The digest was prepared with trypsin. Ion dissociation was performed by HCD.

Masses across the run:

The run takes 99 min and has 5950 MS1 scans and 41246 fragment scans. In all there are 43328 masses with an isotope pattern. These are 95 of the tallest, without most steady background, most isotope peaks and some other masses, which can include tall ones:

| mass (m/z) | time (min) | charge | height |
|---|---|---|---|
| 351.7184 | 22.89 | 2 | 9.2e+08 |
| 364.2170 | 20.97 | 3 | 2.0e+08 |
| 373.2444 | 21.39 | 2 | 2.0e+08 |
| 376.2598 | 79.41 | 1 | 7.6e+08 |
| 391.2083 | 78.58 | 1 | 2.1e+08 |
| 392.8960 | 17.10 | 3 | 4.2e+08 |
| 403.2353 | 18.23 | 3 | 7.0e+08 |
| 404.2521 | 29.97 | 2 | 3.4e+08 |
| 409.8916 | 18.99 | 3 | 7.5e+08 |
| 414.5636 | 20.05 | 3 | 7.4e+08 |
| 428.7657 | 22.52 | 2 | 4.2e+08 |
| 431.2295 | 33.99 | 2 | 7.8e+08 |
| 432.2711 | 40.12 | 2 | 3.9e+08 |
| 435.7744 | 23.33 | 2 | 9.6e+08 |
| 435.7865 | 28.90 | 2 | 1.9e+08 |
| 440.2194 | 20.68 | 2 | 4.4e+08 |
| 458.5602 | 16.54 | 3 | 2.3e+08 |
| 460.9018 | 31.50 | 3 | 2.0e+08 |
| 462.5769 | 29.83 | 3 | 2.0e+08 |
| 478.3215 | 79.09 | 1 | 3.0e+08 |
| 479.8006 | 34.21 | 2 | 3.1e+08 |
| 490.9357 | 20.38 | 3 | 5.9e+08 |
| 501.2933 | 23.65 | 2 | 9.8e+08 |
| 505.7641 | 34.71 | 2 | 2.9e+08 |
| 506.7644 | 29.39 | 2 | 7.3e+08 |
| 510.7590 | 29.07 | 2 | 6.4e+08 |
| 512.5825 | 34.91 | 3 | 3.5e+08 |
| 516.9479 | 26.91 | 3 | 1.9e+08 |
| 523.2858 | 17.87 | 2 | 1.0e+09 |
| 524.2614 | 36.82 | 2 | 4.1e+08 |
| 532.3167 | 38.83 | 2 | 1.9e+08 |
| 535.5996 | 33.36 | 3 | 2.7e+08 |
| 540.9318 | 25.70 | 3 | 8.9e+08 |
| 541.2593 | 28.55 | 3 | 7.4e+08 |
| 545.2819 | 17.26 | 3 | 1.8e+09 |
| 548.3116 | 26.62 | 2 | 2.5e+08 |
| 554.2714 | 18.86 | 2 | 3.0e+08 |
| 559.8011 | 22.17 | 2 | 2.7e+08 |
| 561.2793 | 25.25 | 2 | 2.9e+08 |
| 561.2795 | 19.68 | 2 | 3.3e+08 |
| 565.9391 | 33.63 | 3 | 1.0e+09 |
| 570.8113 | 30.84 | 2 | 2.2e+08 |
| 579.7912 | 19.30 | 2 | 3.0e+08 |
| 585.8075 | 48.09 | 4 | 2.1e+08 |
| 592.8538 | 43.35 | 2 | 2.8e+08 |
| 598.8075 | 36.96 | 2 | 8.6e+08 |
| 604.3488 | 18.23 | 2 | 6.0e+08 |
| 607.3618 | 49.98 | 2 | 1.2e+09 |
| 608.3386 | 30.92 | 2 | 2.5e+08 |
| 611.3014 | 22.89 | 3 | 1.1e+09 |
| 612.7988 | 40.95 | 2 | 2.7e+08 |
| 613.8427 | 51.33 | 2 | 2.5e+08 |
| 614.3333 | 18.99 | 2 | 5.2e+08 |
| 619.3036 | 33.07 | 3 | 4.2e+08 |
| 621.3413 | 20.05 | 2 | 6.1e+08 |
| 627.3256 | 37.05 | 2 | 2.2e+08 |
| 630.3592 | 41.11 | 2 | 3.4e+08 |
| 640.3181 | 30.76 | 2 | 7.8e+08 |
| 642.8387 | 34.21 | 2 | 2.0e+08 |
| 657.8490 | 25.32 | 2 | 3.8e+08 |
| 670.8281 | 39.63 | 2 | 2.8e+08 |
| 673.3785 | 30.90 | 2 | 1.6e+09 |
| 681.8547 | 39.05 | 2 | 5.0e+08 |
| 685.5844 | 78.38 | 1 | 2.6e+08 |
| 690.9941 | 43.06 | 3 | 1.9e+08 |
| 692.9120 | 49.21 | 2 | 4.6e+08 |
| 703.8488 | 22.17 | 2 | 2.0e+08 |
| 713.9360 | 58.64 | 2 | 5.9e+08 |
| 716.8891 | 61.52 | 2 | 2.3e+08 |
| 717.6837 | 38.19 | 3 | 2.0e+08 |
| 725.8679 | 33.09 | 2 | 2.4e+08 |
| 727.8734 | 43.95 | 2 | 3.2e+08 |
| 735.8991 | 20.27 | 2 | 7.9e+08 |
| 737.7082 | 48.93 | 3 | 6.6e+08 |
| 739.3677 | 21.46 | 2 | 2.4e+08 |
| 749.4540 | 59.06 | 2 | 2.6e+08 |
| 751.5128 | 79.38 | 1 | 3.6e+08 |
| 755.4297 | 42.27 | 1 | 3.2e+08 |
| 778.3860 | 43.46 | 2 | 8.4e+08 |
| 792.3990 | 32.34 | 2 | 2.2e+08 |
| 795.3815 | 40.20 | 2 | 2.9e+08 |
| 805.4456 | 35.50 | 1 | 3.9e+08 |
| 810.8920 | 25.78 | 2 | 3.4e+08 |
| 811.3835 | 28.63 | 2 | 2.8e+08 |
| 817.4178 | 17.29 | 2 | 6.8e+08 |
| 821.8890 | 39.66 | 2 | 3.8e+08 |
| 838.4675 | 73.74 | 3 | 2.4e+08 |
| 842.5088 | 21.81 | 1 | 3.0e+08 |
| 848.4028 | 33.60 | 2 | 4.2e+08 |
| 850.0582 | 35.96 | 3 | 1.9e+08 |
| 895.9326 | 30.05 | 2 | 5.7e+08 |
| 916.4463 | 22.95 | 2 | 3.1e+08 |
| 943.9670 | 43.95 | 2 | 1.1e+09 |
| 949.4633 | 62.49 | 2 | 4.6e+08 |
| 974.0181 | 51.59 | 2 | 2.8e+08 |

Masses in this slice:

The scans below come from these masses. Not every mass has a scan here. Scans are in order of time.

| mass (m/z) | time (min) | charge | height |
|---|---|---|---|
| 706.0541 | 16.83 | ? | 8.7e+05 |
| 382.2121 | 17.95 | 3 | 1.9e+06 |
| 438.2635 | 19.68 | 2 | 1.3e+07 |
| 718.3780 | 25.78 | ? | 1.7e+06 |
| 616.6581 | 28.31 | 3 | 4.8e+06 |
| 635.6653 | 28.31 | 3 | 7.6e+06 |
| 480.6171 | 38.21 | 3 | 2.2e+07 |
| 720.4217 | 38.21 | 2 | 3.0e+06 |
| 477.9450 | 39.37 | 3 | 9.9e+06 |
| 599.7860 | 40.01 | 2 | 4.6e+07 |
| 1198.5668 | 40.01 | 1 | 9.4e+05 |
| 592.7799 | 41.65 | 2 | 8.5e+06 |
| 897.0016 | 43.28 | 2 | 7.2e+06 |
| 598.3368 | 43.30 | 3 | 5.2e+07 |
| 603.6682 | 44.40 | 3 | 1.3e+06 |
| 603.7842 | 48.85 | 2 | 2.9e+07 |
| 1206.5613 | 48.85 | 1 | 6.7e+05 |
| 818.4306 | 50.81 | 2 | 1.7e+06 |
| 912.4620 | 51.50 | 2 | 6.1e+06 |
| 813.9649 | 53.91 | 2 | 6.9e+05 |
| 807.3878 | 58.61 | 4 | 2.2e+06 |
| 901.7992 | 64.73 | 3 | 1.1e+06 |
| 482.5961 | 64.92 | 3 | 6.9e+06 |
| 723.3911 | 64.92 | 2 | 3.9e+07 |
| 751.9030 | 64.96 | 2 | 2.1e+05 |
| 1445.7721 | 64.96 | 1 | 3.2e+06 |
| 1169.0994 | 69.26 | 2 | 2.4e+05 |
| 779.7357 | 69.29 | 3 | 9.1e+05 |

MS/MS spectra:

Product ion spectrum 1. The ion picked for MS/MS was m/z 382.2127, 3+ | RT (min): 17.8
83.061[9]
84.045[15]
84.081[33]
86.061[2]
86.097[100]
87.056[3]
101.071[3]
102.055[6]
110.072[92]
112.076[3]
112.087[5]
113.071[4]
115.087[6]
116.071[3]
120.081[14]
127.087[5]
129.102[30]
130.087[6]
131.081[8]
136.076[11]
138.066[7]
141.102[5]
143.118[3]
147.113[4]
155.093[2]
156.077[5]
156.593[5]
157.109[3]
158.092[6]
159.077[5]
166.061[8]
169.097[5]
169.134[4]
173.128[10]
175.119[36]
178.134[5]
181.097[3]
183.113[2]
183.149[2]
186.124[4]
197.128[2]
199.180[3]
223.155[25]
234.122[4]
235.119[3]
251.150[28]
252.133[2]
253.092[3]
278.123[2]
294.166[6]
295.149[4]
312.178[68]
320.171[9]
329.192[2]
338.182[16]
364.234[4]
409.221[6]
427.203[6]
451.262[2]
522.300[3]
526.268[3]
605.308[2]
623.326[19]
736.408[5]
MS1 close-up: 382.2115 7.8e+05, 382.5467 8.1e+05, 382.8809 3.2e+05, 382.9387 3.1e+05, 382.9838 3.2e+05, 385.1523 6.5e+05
Annotation: 175.119: y1, 312.178: y2, 156.593: y2^2, 427.203: y3, 526.268: y4, 623.326: y5, 736.408: y6, 159.077: b2, 409.221: b4, 522.300: b5, 157.109: y1-H2O, 158.092: y1-NH3, 294.166: y2-H2O, 295.149: y2-NH3, 605.308: y5-H2O, 131.081: a2, 169.134: internal PV-CO, 197.128: internal PV, 223.155: internal IH-CO, 251.150: internal IH, 253.092: internal DH, 320.171: internal SIH-H2O, 338.182: internal SIH, 364.234: internal IHL, 86.097: imm L/I, 110.072: imm H, 112.087: imm R-NH3
ID: ASIHLPVDHR, confident

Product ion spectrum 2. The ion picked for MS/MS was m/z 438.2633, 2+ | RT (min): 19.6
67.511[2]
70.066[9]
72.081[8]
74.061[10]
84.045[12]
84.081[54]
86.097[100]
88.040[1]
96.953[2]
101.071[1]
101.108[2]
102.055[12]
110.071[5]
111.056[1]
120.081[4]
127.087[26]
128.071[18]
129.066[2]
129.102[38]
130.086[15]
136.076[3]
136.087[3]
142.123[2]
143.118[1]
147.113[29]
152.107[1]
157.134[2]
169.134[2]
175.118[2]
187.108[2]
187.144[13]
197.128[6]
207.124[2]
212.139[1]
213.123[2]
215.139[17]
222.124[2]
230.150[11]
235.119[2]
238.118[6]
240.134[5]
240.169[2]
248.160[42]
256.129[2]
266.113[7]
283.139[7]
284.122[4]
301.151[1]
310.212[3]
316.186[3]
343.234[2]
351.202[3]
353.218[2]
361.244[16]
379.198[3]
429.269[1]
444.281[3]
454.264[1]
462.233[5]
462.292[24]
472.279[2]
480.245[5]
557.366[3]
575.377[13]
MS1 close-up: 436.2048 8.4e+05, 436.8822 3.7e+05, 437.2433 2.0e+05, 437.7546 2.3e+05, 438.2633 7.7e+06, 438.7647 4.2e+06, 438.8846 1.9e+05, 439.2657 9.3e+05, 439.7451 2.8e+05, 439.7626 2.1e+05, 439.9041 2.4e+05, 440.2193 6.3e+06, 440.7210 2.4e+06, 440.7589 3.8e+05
Annotation: 147.113: y1, 248.160: y2, 361.244: y3, 462.292: y4, 575.377: y5, 301.151: b2, 129.102: y1-H2O, 130.086: y1-NH3, 230.150: y2-H2O, 343.234: y3-H2O, 444.281: y4-H2O, 557.366: y5-H2O, 283.139: b2-H2O, 284.122: b2-NH3, 102.055: a1, 187.144: internal LT-CO, 197.128: internal LT-H2O, 215.139: internal LT, 316.186: internal TLT, 429.269: internal LTLT, 74.061: imm T, 84.045: imm E-H2O, 84.081: imm K-NH3, 86.097: imm L/I, 101.108: imm K
ID: EK[+43.0058]LTLTK, probable

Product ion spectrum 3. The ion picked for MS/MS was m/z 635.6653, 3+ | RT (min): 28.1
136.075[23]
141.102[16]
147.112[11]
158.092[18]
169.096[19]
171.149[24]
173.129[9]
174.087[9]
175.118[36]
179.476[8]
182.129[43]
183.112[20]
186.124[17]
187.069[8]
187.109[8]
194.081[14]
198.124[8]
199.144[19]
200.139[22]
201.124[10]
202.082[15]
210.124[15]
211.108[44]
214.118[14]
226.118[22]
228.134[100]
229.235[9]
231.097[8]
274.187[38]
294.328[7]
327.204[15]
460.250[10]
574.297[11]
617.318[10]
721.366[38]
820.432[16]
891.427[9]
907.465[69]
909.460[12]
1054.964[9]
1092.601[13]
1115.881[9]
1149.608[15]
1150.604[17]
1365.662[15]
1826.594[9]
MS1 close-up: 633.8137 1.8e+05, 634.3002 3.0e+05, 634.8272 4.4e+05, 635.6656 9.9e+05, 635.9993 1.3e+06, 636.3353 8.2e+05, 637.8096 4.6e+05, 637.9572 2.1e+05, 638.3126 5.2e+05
Annotation: 175.118: y1, 274.187: y2, 460.250: y4, 574.297: y5, 721.366: y6, 820.432: y7, 907.465: y8, 1092.601: y9, 1149.608: y10, 1365.662: y12, 228.134: b2, 327.204: b3, 158.092: y1-NH3, 210.124: b2-H2O, 211.108: b2-NH3, 200.139: a2, 169.096: internal SV-H2O, 171.149: internal VV-CO, 174.087: internal NS-CO, 186.124: internal VN-CO, 187.109: internal SV, 199.144: internal VV, 202.082: internal NS, 214.118: internal VN, 1150.604: y10+i
ID: VQVVNSEGK[+57.0215]SVFNGEVR, likely

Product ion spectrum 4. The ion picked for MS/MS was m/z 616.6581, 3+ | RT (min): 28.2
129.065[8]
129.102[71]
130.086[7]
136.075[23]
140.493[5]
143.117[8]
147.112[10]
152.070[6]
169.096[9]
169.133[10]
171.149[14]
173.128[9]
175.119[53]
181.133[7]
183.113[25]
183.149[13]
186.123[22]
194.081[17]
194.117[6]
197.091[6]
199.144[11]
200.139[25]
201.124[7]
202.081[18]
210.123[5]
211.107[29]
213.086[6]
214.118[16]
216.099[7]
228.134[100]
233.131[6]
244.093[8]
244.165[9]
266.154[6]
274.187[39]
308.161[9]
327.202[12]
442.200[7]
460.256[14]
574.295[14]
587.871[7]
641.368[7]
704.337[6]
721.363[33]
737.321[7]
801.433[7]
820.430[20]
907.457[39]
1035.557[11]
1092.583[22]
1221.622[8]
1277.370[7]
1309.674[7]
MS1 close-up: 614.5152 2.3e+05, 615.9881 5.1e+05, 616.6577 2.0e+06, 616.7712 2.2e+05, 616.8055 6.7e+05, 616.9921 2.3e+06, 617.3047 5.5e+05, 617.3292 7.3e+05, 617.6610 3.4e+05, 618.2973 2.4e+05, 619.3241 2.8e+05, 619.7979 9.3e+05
Annotation: 175.119: y1, 274.187: y2, 460.256: y4, 574.295: y5, 721.363: y6, 820.430: y7, 907.457: y8, 1035.557: y9, 1092.583: y10, 1221.622: y11, 228.134: b2, 327.202: b3, 704.337: y6-NH3, 210.123: b2-H2O, 211.107: b2-NH3, 200.139: a2, 171.149: internal VV-CO, 186.123: internal GK, 199.144: internal VV, 202.081: internal NS, 214.118: internal VN
ID: VQVVNSEGKSVFNGEVR, confident

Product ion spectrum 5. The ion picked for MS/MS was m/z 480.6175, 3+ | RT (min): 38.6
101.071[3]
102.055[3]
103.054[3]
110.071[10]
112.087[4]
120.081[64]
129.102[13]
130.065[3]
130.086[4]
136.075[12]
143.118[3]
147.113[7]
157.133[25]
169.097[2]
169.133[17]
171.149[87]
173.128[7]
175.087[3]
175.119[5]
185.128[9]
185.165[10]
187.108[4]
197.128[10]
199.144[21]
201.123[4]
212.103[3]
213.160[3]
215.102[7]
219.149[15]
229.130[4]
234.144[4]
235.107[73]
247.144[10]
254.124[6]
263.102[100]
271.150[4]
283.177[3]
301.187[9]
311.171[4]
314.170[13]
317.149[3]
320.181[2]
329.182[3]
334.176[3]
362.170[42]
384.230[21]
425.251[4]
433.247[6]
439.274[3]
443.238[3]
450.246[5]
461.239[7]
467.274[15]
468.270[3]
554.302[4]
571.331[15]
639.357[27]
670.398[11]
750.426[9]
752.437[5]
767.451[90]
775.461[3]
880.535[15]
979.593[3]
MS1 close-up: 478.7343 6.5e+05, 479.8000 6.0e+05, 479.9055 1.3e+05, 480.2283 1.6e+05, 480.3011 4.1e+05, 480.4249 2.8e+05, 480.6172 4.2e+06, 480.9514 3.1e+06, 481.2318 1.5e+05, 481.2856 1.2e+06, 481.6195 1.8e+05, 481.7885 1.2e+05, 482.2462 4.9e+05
Annotation: 147.113: y1, 301.187: y3, 571.331: y5, 670.398: y6, 767.451: y7, 384.230: y7^2, 880.535: y8, 199.144: b2, 314.170: b3, 461.239: b4, 129.102: y1-H2O, 130.086: y1-NH3, 187.108: y2-NH3, 283.177: y3-H2O, 439.274: y4-H2O, 554.302: y5-NH3, 750.426: y7-NH3, 752.437: b7-H2O, 171.149: a2, 433.247: a4, 169.133: internal PV-CO, 185.165: internal VI-CO, 197.128: internal PV, 213.160: internal VI, 215.102: internal VD, 219.149: internal FV-CO, 235.107: internal DF-CO, 247.144: internal FV, 263.102: internal DF, 271.150: internal NR, 311.171: internal PVN, 362.170: internal VDF, 467.274: internal PVNR, 112.087: imm R-NH3, 120.081: imm F
ID: VVDFVIPVNRPGK, confident

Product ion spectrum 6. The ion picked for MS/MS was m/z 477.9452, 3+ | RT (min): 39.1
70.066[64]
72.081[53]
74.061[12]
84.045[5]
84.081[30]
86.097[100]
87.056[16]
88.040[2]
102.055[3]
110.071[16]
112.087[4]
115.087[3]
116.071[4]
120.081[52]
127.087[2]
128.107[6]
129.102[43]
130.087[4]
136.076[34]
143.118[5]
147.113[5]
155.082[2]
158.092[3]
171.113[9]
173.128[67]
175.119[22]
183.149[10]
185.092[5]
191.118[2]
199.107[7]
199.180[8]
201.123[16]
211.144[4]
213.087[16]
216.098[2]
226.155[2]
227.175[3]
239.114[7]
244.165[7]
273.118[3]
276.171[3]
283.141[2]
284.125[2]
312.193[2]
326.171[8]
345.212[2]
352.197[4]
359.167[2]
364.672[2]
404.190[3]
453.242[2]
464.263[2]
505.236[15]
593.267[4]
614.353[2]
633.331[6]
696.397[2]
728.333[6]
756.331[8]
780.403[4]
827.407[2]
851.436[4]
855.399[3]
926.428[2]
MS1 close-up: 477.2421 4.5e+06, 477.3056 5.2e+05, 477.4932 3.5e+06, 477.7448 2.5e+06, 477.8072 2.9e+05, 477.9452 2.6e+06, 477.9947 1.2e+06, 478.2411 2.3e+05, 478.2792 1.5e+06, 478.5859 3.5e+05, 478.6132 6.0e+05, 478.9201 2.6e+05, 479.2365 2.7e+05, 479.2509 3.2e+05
Annotation: 147.113: y1, 74.061: y1^2, 244.165: y2, 345.212: y3, 696.397: y6, 199.107: b2, 312.193: b3, 129.102: y1-H2O, 130.087: y1-NH3, 226.155: y2-H2O, 464.263: y4-H2O, 171.113: a2, 326.171: internal LPD, 352.197: internal TIH, 453.242: internal TIHT, 70.066: imm P, 72.081: imm V, 84.081: imm K-NH3, 86.097: imm L/I, 88.040: imm D, 110.071: imm H
ID: TPLPDIVTIHTPK, possible; TPLPDLVTIHTPK, possible
These differ only by I and L, which have the same mass.
Another precursor seems to contribute: SLSDRFSYVAFKTNDR (4+), giving 175.119: y1, 201.123: b2, 404.190: y3, 505.236: y4, 633.331: y5, 780.403: y6, 851.436: y7

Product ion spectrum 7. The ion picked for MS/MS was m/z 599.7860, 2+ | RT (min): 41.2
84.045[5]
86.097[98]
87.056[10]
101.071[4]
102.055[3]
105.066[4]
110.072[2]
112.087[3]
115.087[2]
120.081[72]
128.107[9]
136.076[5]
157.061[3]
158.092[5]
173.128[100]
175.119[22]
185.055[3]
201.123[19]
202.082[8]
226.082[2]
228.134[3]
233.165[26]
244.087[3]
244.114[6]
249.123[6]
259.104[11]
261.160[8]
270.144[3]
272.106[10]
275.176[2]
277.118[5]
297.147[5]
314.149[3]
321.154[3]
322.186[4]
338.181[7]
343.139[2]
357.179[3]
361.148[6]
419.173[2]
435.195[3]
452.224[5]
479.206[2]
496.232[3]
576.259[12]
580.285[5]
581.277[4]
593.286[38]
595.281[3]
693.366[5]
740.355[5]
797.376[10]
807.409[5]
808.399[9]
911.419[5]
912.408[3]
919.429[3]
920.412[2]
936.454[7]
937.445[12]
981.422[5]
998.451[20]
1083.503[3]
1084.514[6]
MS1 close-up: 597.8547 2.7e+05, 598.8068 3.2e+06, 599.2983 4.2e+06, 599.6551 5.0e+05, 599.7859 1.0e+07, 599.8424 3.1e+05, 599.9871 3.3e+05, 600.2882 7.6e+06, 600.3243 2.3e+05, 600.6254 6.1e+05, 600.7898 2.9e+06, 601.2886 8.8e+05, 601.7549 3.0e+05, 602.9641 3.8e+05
Annotation: 175.119: y1, 322.186: y2, 496.232: y3, 593.286: y4, 740.355: y5, 797.376: y6, 911.419: y7, 998.451: y8, 201.123: b2, 158.092: y1-NH3, 479.206: y3-NH3, 576.259: y4-NH3, 981.422: y8-NH3, 270.144: b3-H2O, 173.128: a2, 202.082: internal SN, 244.114: internal PC[+71.0371]-CO, 259.104: internal SNG, 272.106: internal PC[+71.0371], 419.173: internal FPC[+71.0371], 86.097: imm L/I, 87.056: imm N, 112.087: imm R-NH3, 120.081: imm F
ID: SISNGFPC[+71.0371]FR, probable

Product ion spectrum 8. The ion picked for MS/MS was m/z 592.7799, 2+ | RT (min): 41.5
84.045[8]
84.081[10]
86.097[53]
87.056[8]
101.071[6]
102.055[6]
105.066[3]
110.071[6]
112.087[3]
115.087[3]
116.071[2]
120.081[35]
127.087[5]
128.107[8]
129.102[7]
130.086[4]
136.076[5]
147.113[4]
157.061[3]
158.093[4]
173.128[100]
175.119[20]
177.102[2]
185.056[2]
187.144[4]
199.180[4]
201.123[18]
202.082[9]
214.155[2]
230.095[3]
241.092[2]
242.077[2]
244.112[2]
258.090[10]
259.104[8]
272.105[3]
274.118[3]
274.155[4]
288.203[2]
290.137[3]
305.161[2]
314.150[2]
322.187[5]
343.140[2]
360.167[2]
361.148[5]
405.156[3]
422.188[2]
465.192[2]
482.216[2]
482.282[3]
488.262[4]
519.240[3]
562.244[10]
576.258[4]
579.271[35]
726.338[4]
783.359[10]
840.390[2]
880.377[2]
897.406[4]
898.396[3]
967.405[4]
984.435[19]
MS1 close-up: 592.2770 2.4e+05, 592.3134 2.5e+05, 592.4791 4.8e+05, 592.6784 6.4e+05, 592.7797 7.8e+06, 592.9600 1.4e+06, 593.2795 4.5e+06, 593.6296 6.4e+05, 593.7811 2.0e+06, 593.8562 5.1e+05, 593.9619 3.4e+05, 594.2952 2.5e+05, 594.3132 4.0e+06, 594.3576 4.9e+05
Compared with scan 7, the neutral mass is about 14.01 Da lighter. The peaks in common include scan 7's b2, y1 and y2. Shifted by that mass: that scan's y3 to 482.216, y4 to 579.271, y5 to 726.338, y6 to 783.359, y7 to 897.406.
Annotation: 175.119: y1, 322.187: y2, 482.216: y3, 579.271: y4, 726.338: y5, 783.359: y6, 897.406: y7, 984.435: y8, 201.123: b2, 158.093: y1-NH3, 305.161: y2-NH3, 465.192: y3-NH3, 562.244: y4-NH3, 880.377: y7-NH3, 967.405: y8-NH3, 173.128: a2, 202.082: internal SN, 230.095: internal PC[+57.0215]-CO, 241.092: internal SNG-H2O, 258.090: internal PC[+57.0215], 259.104: internal SNG, 405.156: internal FPC[+57.0215], 86.097: imm L/I, 87.056: imm N, 112.087: imm R-NH3, 120.081: imm F
ID: SISNGFPC[+57.0215]FR, confident

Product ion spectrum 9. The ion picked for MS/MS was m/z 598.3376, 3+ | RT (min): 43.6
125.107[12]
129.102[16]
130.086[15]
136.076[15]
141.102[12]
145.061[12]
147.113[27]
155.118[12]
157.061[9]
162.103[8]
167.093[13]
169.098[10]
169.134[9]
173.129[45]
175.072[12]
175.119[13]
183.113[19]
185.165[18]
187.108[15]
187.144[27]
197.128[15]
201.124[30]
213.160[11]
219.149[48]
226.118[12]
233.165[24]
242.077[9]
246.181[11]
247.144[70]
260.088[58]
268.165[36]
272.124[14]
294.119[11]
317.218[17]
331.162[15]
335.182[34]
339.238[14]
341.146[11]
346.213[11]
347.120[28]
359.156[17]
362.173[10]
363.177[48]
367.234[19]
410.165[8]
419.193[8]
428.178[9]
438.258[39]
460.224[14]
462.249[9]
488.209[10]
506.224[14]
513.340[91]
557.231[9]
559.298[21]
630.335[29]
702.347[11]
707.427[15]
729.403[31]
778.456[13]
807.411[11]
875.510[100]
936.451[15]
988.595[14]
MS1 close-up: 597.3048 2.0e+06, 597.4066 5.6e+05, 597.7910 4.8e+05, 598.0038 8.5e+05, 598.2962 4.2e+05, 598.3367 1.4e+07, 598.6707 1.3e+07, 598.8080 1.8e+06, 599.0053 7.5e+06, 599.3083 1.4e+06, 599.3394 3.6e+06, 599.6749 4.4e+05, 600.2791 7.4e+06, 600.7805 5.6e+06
Annotation: 147.113: y1, 246.181: y2, 317.218: y3, 513.340: y5, 778.456: y8, 875.510: y9, 438.258: y9^2, 988.595: y10, 201.124: b2, 129.102: y1-H2O, 130.086: y1-NH3, 183.113: b2-H2O, 173.129: a2, 226.118: internal PAG, 242.077: internal SGD-H2O, 260.088: internal SGD, 268.165: internal PVA, 272.124: internal GDV, 346.213: internal VFV, 347.120: internal SSGD, 359.156: internal SGDV, 362.173: internal DVF, 363.177: internal PAGH, 367.234: internal PVAV, 419.193: internal GDVF, 559.298: internal PAGHPV
ID: LSSGDVFVIPAGHPVAVK, confident

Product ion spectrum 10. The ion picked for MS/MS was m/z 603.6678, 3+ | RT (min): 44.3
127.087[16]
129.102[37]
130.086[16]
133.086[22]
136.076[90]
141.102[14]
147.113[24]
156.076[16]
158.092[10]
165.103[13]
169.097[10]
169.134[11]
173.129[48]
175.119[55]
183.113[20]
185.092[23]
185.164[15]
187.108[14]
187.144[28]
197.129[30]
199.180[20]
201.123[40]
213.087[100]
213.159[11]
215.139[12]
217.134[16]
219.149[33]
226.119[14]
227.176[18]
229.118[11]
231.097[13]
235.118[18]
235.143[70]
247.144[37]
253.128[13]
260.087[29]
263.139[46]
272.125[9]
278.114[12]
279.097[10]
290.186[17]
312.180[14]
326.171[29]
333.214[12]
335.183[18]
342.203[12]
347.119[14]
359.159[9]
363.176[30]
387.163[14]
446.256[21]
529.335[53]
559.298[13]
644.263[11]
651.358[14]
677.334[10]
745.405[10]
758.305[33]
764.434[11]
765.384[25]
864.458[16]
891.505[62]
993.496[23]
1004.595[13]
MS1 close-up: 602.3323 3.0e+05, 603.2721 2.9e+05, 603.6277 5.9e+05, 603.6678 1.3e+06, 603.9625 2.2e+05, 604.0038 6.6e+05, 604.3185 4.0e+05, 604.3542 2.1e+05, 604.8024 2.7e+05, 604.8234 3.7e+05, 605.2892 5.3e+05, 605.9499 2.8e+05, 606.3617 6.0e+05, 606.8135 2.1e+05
Annotation: 147.113: y1, 529.335: y5, 891.505: y9, 446.256: y9^2, 1004.595: y10, 201.123: b2, 129.102: y1-H2O, 130.086: y1-NH3, 183.113: b2-H2O, 173.129: a2
ID: LSSGDVFVIPAGHP[+15.9949]VAVK, unlikely

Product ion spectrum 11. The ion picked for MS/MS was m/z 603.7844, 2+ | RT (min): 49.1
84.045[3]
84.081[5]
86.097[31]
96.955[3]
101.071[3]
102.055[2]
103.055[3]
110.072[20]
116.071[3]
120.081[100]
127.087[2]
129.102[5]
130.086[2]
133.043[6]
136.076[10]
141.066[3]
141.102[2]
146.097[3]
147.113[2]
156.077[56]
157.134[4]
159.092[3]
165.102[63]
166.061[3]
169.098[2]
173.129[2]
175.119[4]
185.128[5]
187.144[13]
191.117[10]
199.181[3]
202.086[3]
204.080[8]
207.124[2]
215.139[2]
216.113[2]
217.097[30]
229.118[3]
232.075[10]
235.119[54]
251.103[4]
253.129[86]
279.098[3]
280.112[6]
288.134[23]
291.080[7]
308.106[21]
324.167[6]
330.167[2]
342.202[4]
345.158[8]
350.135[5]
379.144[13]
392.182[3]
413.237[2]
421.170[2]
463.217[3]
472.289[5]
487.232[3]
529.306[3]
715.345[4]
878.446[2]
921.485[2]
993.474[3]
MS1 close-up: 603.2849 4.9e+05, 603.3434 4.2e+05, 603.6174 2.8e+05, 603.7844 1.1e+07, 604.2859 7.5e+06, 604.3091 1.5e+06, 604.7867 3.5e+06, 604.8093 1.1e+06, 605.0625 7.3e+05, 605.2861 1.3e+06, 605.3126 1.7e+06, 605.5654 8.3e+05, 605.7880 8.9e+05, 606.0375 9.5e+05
Annotation: 156.077: y1, 253.129: y2, 324.167: y3, 487.232: y4, 715.345: y6, 308.106: b2, 379.144: b3, 235.119: y2-H2O, 280.112: a2, 141.102: internal AP-CO, 157.134: internal AL-CO, 169.098: internal AP, 185.128: internal AL, 204.080: internal C[+57.0215]A-CO, 229.118: internal ID, 232.075: internal C[+57.0215]A, 251.103: internal DY-CO, 279.098: internal DY, 342.202: internal LID, 345.158: internal C[+57.0215]AL, 350.135: internal DYA, 392.182: internal IDY, 413.237: internal ALID, 463.217: internal IDYA, 86.097: imm L/I, 110.072: imm H, 120.081: imm F, 133.043: imm C(cam), 136.076: imm Y
ID: FC[+57.0215]ALIDYAPH, confident

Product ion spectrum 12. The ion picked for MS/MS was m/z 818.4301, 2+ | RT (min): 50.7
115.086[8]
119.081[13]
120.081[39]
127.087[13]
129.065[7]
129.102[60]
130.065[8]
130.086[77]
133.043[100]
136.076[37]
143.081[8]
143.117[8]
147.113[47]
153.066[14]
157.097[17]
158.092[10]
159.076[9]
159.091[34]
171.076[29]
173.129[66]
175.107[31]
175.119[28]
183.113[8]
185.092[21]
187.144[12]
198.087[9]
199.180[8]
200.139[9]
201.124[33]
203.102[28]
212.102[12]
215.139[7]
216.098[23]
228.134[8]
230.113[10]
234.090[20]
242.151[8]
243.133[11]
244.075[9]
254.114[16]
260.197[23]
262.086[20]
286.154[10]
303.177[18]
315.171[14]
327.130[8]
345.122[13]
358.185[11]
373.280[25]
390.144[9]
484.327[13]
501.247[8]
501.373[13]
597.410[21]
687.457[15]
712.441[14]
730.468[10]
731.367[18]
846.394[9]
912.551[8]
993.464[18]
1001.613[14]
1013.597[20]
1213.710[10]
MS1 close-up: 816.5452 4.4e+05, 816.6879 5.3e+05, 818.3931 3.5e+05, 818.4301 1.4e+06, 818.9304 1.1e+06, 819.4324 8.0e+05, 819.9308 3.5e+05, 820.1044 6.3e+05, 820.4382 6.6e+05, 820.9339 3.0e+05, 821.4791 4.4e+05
Annotation: nothing assigned
ID: unassigned

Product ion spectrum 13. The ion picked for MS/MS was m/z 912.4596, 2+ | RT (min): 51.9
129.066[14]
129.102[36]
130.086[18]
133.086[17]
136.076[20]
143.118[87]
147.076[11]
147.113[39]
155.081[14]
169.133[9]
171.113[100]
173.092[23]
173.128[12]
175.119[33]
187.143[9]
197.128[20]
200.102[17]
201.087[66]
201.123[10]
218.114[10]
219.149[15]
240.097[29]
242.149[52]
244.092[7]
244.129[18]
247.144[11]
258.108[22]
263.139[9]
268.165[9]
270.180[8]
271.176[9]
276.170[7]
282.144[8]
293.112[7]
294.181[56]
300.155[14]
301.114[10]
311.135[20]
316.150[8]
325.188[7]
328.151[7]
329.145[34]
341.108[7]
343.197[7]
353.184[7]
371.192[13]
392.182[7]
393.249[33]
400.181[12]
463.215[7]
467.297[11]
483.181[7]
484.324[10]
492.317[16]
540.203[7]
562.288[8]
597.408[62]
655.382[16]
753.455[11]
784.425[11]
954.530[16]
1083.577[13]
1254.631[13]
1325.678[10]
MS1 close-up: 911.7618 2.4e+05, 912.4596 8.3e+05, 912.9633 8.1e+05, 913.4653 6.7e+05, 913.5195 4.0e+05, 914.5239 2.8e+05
Annotation: 147.113: y1, 294.181: y2, 393.249: y3, 492.317: y4, 655.382: y5, 784.425: y6, 954.530: y8, 1083.577: y9, 1254.631: y11, 1325.678: y12, 171.113: b2, 242.149: b3, 371.192: b4, 129.102: y1-H2O, 130.086: y1-NH3, 276.170: y2-H2O, 353.184: b4-H2O, 143.118: a2, 343.197: a4, 129.066: internal AG, 173.092: internal AE-CO, 200.102: internal QA, 201.087: internal AE, 219.149: internal VF-CO, 240.097: internal EQ-H2O, 244.092: internal NE, 247.144: internal VF, 258.108: internal EQ, 263.139: internal YV, 282.144: internal VAE-H2O, 293.112: internal EY, 300.155: internal VAE, 301.114: internal GNE, 311.135: internal AEQ-H2O, 329.145: internal AEQ, 392.182: internal EYV, 400.181: internal AEQA, 463.215: internal GLEY, 136.076: imm Y
ID: AVAEQAGNEGLEYVVFK, confident

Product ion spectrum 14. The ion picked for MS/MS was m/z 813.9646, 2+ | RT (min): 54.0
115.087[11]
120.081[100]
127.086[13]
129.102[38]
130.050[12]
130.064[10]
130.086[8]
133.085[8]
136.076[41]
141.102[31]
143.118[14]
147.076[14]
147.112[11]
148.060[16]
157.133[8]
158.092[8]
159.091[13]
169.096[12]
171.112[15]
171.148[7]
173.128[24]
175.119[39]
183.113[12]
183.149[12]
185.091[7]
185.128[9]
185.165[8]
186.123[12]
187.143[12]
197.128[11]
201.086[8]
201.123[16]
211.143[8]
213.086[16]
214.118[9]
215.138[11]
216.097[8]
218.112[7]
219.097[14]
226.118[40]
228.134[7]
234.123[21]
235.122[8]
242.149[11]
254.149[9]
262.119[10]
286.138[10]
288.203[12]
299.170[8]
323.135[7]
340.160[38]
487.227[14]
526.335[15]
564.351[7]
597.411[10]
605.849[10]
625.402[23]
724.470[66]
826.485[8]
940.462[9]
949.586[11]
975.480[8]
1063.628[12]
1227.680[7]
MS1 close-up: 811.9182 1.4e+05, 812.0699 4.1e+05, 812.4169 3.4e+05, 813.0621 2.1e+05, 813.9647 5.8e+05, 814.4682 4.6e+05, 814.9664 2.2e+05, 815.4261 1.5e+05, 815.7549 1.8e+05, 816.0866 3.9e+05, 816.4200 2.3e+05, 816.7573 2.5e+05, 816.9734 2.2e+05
Annotation: 148.060: y1, 219.097: y2, 186.123: b2, 526.335: b5, 625.402: b6, 724.470: b7, 949.586: b9, 1063.628: b10, 605.849: b11^2, 130.050: y1-H2O, 201.086: y2-H2O, 169.096: b2-NH3, 597.411: a6, 299.170: internal GQL, 340.160: internal PQN, 487.227: internal PQNF, 120.081: imm F
ID: KGQLVVVPQNFVVAE, confident

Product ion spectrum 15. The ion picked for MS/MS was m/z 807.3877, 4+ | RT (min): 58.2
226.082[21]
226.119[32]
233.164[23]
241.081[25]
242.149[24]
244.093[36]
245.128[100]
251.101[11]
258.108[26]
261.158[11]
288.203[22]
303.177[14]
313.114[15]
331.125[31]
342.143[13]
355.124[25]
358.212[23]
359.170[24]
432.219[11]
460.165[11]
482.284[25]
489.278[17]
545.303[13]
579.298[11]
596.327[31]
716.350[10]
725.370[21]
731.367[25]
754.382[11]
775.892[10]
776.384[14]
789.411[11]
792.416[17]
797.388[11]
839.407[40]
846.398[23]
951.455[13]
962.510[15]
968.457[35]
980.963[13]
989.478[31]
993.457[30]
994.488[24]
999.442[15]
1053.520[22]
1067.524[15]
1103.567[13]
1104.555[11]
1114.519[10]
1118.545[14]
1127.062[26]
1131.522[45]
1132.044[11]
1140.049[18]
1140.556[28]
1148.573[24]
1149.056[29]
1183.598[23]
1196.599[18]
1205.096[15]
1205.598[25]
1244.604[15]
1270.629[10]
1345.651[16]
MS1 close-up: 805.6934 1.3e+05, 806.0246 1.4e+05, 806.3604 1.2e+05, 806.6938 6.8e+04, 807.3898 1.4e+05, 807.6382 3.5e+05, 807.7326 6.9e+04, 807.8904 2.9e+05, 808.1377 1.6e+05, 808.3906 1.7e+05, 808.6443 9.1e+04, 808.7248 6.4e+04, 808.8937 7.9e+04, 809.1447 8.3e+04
Annotation: nothing assigned
ID: no reliable match

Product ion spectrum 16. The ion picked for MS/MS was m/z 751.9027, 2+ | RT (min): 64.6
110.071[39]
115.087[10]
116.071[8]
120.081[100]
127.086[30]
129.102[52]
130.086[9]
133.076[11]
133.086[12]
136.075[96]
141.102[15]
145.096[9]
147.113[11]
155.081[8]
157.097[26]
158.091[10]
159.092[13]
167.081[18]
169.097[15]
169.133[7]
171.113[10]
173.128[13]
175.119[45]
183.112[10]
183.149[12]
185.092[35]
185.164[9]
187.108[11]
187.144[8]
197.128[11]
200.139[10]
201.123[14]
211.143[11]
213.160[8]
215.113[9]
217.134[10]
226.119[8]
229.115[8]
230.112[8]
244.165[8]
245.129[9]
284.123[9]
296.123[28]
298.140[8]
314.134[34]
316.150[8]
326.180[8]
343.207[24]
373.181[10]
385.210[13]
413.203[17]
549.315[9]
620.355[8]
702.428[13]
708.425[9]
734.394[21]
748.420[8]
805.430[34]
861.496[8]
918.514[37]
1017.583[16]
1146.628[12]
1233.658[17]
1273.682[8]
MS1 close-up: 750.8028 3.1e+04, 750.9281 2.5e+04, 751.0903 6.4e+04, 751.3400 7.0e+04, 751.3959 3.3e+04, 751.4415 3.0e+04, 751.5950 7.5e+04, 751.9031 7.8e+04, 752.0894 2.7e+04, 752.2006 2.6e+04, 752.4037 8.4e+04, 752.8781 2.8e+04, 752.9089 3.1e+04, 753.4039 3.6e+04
Annotation: nothing assigned
ID: unassigned

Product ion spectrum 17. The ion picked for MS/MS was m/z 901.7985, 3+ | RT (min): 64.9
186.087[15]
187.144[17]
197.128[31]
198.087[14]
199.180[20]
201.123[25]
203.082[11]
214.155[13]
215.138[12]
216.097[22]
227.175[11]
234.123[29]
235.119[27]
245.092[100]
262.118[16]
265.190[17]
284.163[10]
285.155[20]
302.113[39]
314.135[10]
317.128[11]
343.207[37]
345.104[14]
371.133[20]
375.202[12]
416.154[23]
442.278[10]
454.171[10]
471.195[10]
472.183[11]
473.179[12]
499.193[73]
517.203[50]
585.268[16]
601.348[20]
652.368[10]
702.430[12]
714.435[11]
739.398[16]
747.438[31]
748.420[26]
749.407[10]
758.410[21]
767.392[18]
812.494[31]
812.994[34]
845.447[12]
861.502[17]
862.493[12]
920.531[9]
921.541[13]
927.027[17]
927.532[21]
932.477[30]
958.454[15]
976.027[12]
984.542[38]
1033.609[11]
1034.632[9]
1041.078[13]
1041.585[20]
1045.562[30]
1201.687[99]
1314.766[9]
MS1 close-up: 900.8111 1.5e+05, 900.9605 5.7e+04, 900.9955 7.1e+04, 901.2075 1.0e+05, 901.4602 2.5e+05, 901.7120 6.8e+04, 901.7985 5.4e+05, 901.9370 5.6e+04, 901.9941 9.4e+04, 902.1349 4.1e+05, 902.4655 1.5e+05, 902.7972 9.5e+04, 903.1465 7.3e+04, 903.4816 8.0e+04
Annotation: nothing assigned
ID: no peptide assigned

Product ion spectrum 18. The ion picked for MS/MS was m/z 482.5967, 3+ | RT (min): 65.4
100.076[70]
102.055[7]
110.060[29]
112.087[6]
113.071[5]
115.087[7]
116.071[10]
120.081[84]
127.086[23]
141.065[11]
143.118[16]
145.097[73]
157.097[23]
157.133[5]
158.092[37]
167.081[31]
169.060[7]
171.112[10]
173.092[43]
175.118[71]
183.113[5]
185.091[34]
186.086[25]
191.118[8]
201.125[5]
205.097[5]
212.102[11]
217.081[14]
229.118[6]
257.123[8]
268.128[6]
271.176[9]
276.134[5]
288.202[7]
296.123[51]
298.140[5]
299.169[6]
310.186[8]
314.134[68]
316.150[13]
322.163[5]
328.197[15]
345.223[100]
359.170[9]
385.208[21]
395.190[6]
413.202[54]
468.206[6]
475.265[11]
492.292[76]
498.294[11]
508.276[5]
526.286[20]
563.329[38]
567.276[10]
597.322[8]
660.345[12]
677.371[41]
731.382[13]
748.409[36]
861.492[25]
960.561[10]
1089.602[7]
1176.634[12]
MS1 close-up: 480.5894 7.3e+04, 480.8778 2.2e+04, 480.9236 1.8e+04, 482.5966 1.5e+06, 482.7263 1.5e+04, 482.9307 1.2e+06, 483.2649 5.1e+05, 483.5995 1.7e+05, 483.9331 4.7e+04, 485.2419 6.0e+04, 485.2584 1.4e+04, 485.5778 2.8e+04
Annotation: 175.118: y1, 288.202: y2, 345.223: y3, 492.292: y4, 563.329: y5, 677.371: y6, 748.409: y7, 861.492: y8, 960.561: y9, 1089.602: y10, 1176.634: y11, 173.092: b2, 158.092: y1-NH3, 271.176: y2-NH3, 328.197: y3-NH3, 475.265: y4-NH3, 660.345: y6-NH3, 731.382: y7-NH3, 468.206: b5-H2O, 567.276: b6-H2O, 145.097: a2, 143.118: internal GL-CO, 157.097: internal PS-CO, 167.081: internal PS-H2O, 171.112: internal GL, 185.091: internal PS, 186.086: internal AN, 201.125: internal EV-CO, 205.097: internal FG, 217.081: internal SE, 229.118: internal EV, 257.123: internal ANA, 276.134: internal AFG, 296.123: internal PSE-H2O, 298.140: internal SEV-H2O, 299.169: internal LAN, 314.134: internal PSE, 316.150: internal SEV, 413.202: internal PSEV, 526.286: internal PSEVL, 597.322: internal PSEVLA, 102.055: imm E, 112.087: imm R-NH3, 120.081: imm F
ID: ATPSEVLANAFGLR, confident

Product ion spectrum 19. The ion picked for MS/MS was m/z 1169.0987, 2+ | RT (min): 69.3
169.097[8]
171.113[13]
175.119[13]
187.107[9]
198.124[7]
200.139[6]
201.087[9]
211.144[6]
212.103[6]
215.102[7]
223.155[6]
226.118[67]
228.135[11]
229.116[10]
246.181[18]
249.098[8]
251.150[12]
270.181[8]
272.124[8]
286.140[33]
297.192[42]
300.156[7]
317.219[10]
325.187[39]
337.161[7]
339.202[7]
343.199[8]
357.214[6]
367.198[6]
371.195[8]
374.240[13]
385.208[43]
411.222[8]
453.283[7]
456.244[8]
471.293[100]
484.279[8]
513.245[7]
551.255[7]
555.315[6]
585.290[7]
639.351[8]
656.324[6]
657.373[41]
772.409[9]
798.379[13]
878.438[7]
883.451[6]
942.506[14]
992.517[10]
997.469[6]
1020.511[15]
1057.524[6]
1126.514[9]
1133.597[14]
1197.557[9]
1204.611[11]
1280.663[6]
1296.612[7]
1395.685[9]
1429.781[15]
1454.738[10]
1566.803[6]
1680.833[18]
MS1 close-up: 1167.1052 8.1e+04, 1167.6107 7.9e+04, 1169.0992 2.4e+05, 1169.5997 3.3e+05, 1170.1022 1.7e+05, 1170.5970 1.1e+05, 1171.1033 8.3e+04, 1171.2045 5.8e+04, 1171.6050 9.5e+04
Annotation: 246.181: y2, 317.219: y3, 374.240: y4, 471.293: y5, 657.373: y6, 942.506: y9, 1057.524: y10, 1204.611: y11, 1454.738: y13, 270.181: b3, 385.208: b4, 484.279: b5, 555.315: b6, 883.451: b9, 1020.511: b10, 1133.597: b11, 1280.663: b12, 1395.685: b13, 1680.833: b16, 357.214: y4-NH3, 367.198: b4-H2O, 992.517: a10, 171.113: internal GL, 187.107: internal DV-CO, 201.087: internal AE, 215.102: internal DV, 223.155: internal HL-CO, 226.118: internal PGA, 228.135: internal GAV, 251.150: internal HL, 272.124: internal AEA, 286.140: internal GLD, 300.156: internal VAE, 325.187: internal PGAV, 337.161: internal AQH, 371.195: internal VAEA, 513.245: internal HLFD
ID: VGLDVAEAQHLFDGLDWPGAVK, confident

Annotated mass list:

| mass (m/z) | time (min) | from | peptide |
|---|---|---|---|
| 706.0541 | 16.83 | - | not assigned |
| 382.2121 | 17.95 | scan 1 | ASIHLPVDHR |
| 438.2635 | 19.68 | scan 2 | EK[+43.0058]LTLTK |
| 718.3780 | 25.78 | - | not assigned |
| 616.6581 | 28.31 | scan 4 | VQVVNSEGKSVFNGEVR |
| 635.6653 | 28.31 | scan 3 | VQVVNSEGK[+57.0215]SVFNGEVR (uncertain) |
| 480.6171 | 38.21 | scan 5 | VVDFVIPVNRPGK |
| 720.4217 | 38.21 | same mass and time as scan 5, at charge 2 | VVDFVIPVNRPGK |
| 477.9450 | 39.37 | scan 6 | TPLPDIVTIHTPK (I or L uncertain) |
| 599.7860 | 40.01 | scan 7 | SISNGFPC[+71.0371]FR |
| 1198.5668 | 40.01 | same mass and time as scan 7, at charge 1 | SISNGFPC[+71.0371]FR |
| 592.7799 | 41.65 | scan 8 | SISNGFPC[+57.0215]FR |
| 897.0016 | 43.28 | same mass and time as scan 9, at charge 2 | LSSGDVFVIPAGHPVAVK |
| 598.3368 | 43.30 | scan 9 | LSSGDVFVIPAGHPVAVK |
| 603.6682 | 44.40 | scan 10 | LSSGDVFVIPAGHP[+15.9949]VAVK (only a guess) |
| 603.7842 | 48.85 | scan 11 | FC[+57.0215]ALIDYAPH |
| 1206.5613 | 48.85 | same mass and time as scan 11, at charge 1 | FC[+57.0215]ALIDYAPH |
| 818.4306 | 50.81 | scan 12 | not assigned |
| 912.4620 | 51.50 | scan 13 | AVAEQAGNEGLEYVVFK |
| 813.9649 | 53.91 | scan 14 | KGQLVVVPQNFVVAE |
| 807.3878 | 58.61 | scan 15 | not assigned |
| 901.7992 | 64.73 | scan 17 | not assigned |
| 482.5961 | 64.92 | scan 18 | ATPSEVLANAFGLR |
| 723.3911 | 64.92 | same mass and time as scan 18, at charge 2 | ATPSEVLANAFGLR |
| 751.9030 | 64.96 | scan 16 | not assigned |
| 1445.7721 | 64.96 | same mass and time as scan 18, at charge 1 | ATPSEVLANAFGLR |
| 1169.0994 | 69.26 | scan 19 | VGLDVAEAQHLFDGLDWPGAVK |
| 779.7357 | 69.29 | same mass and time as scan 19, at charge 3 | VGLDVAEAQHLFDGLDWPGAVK |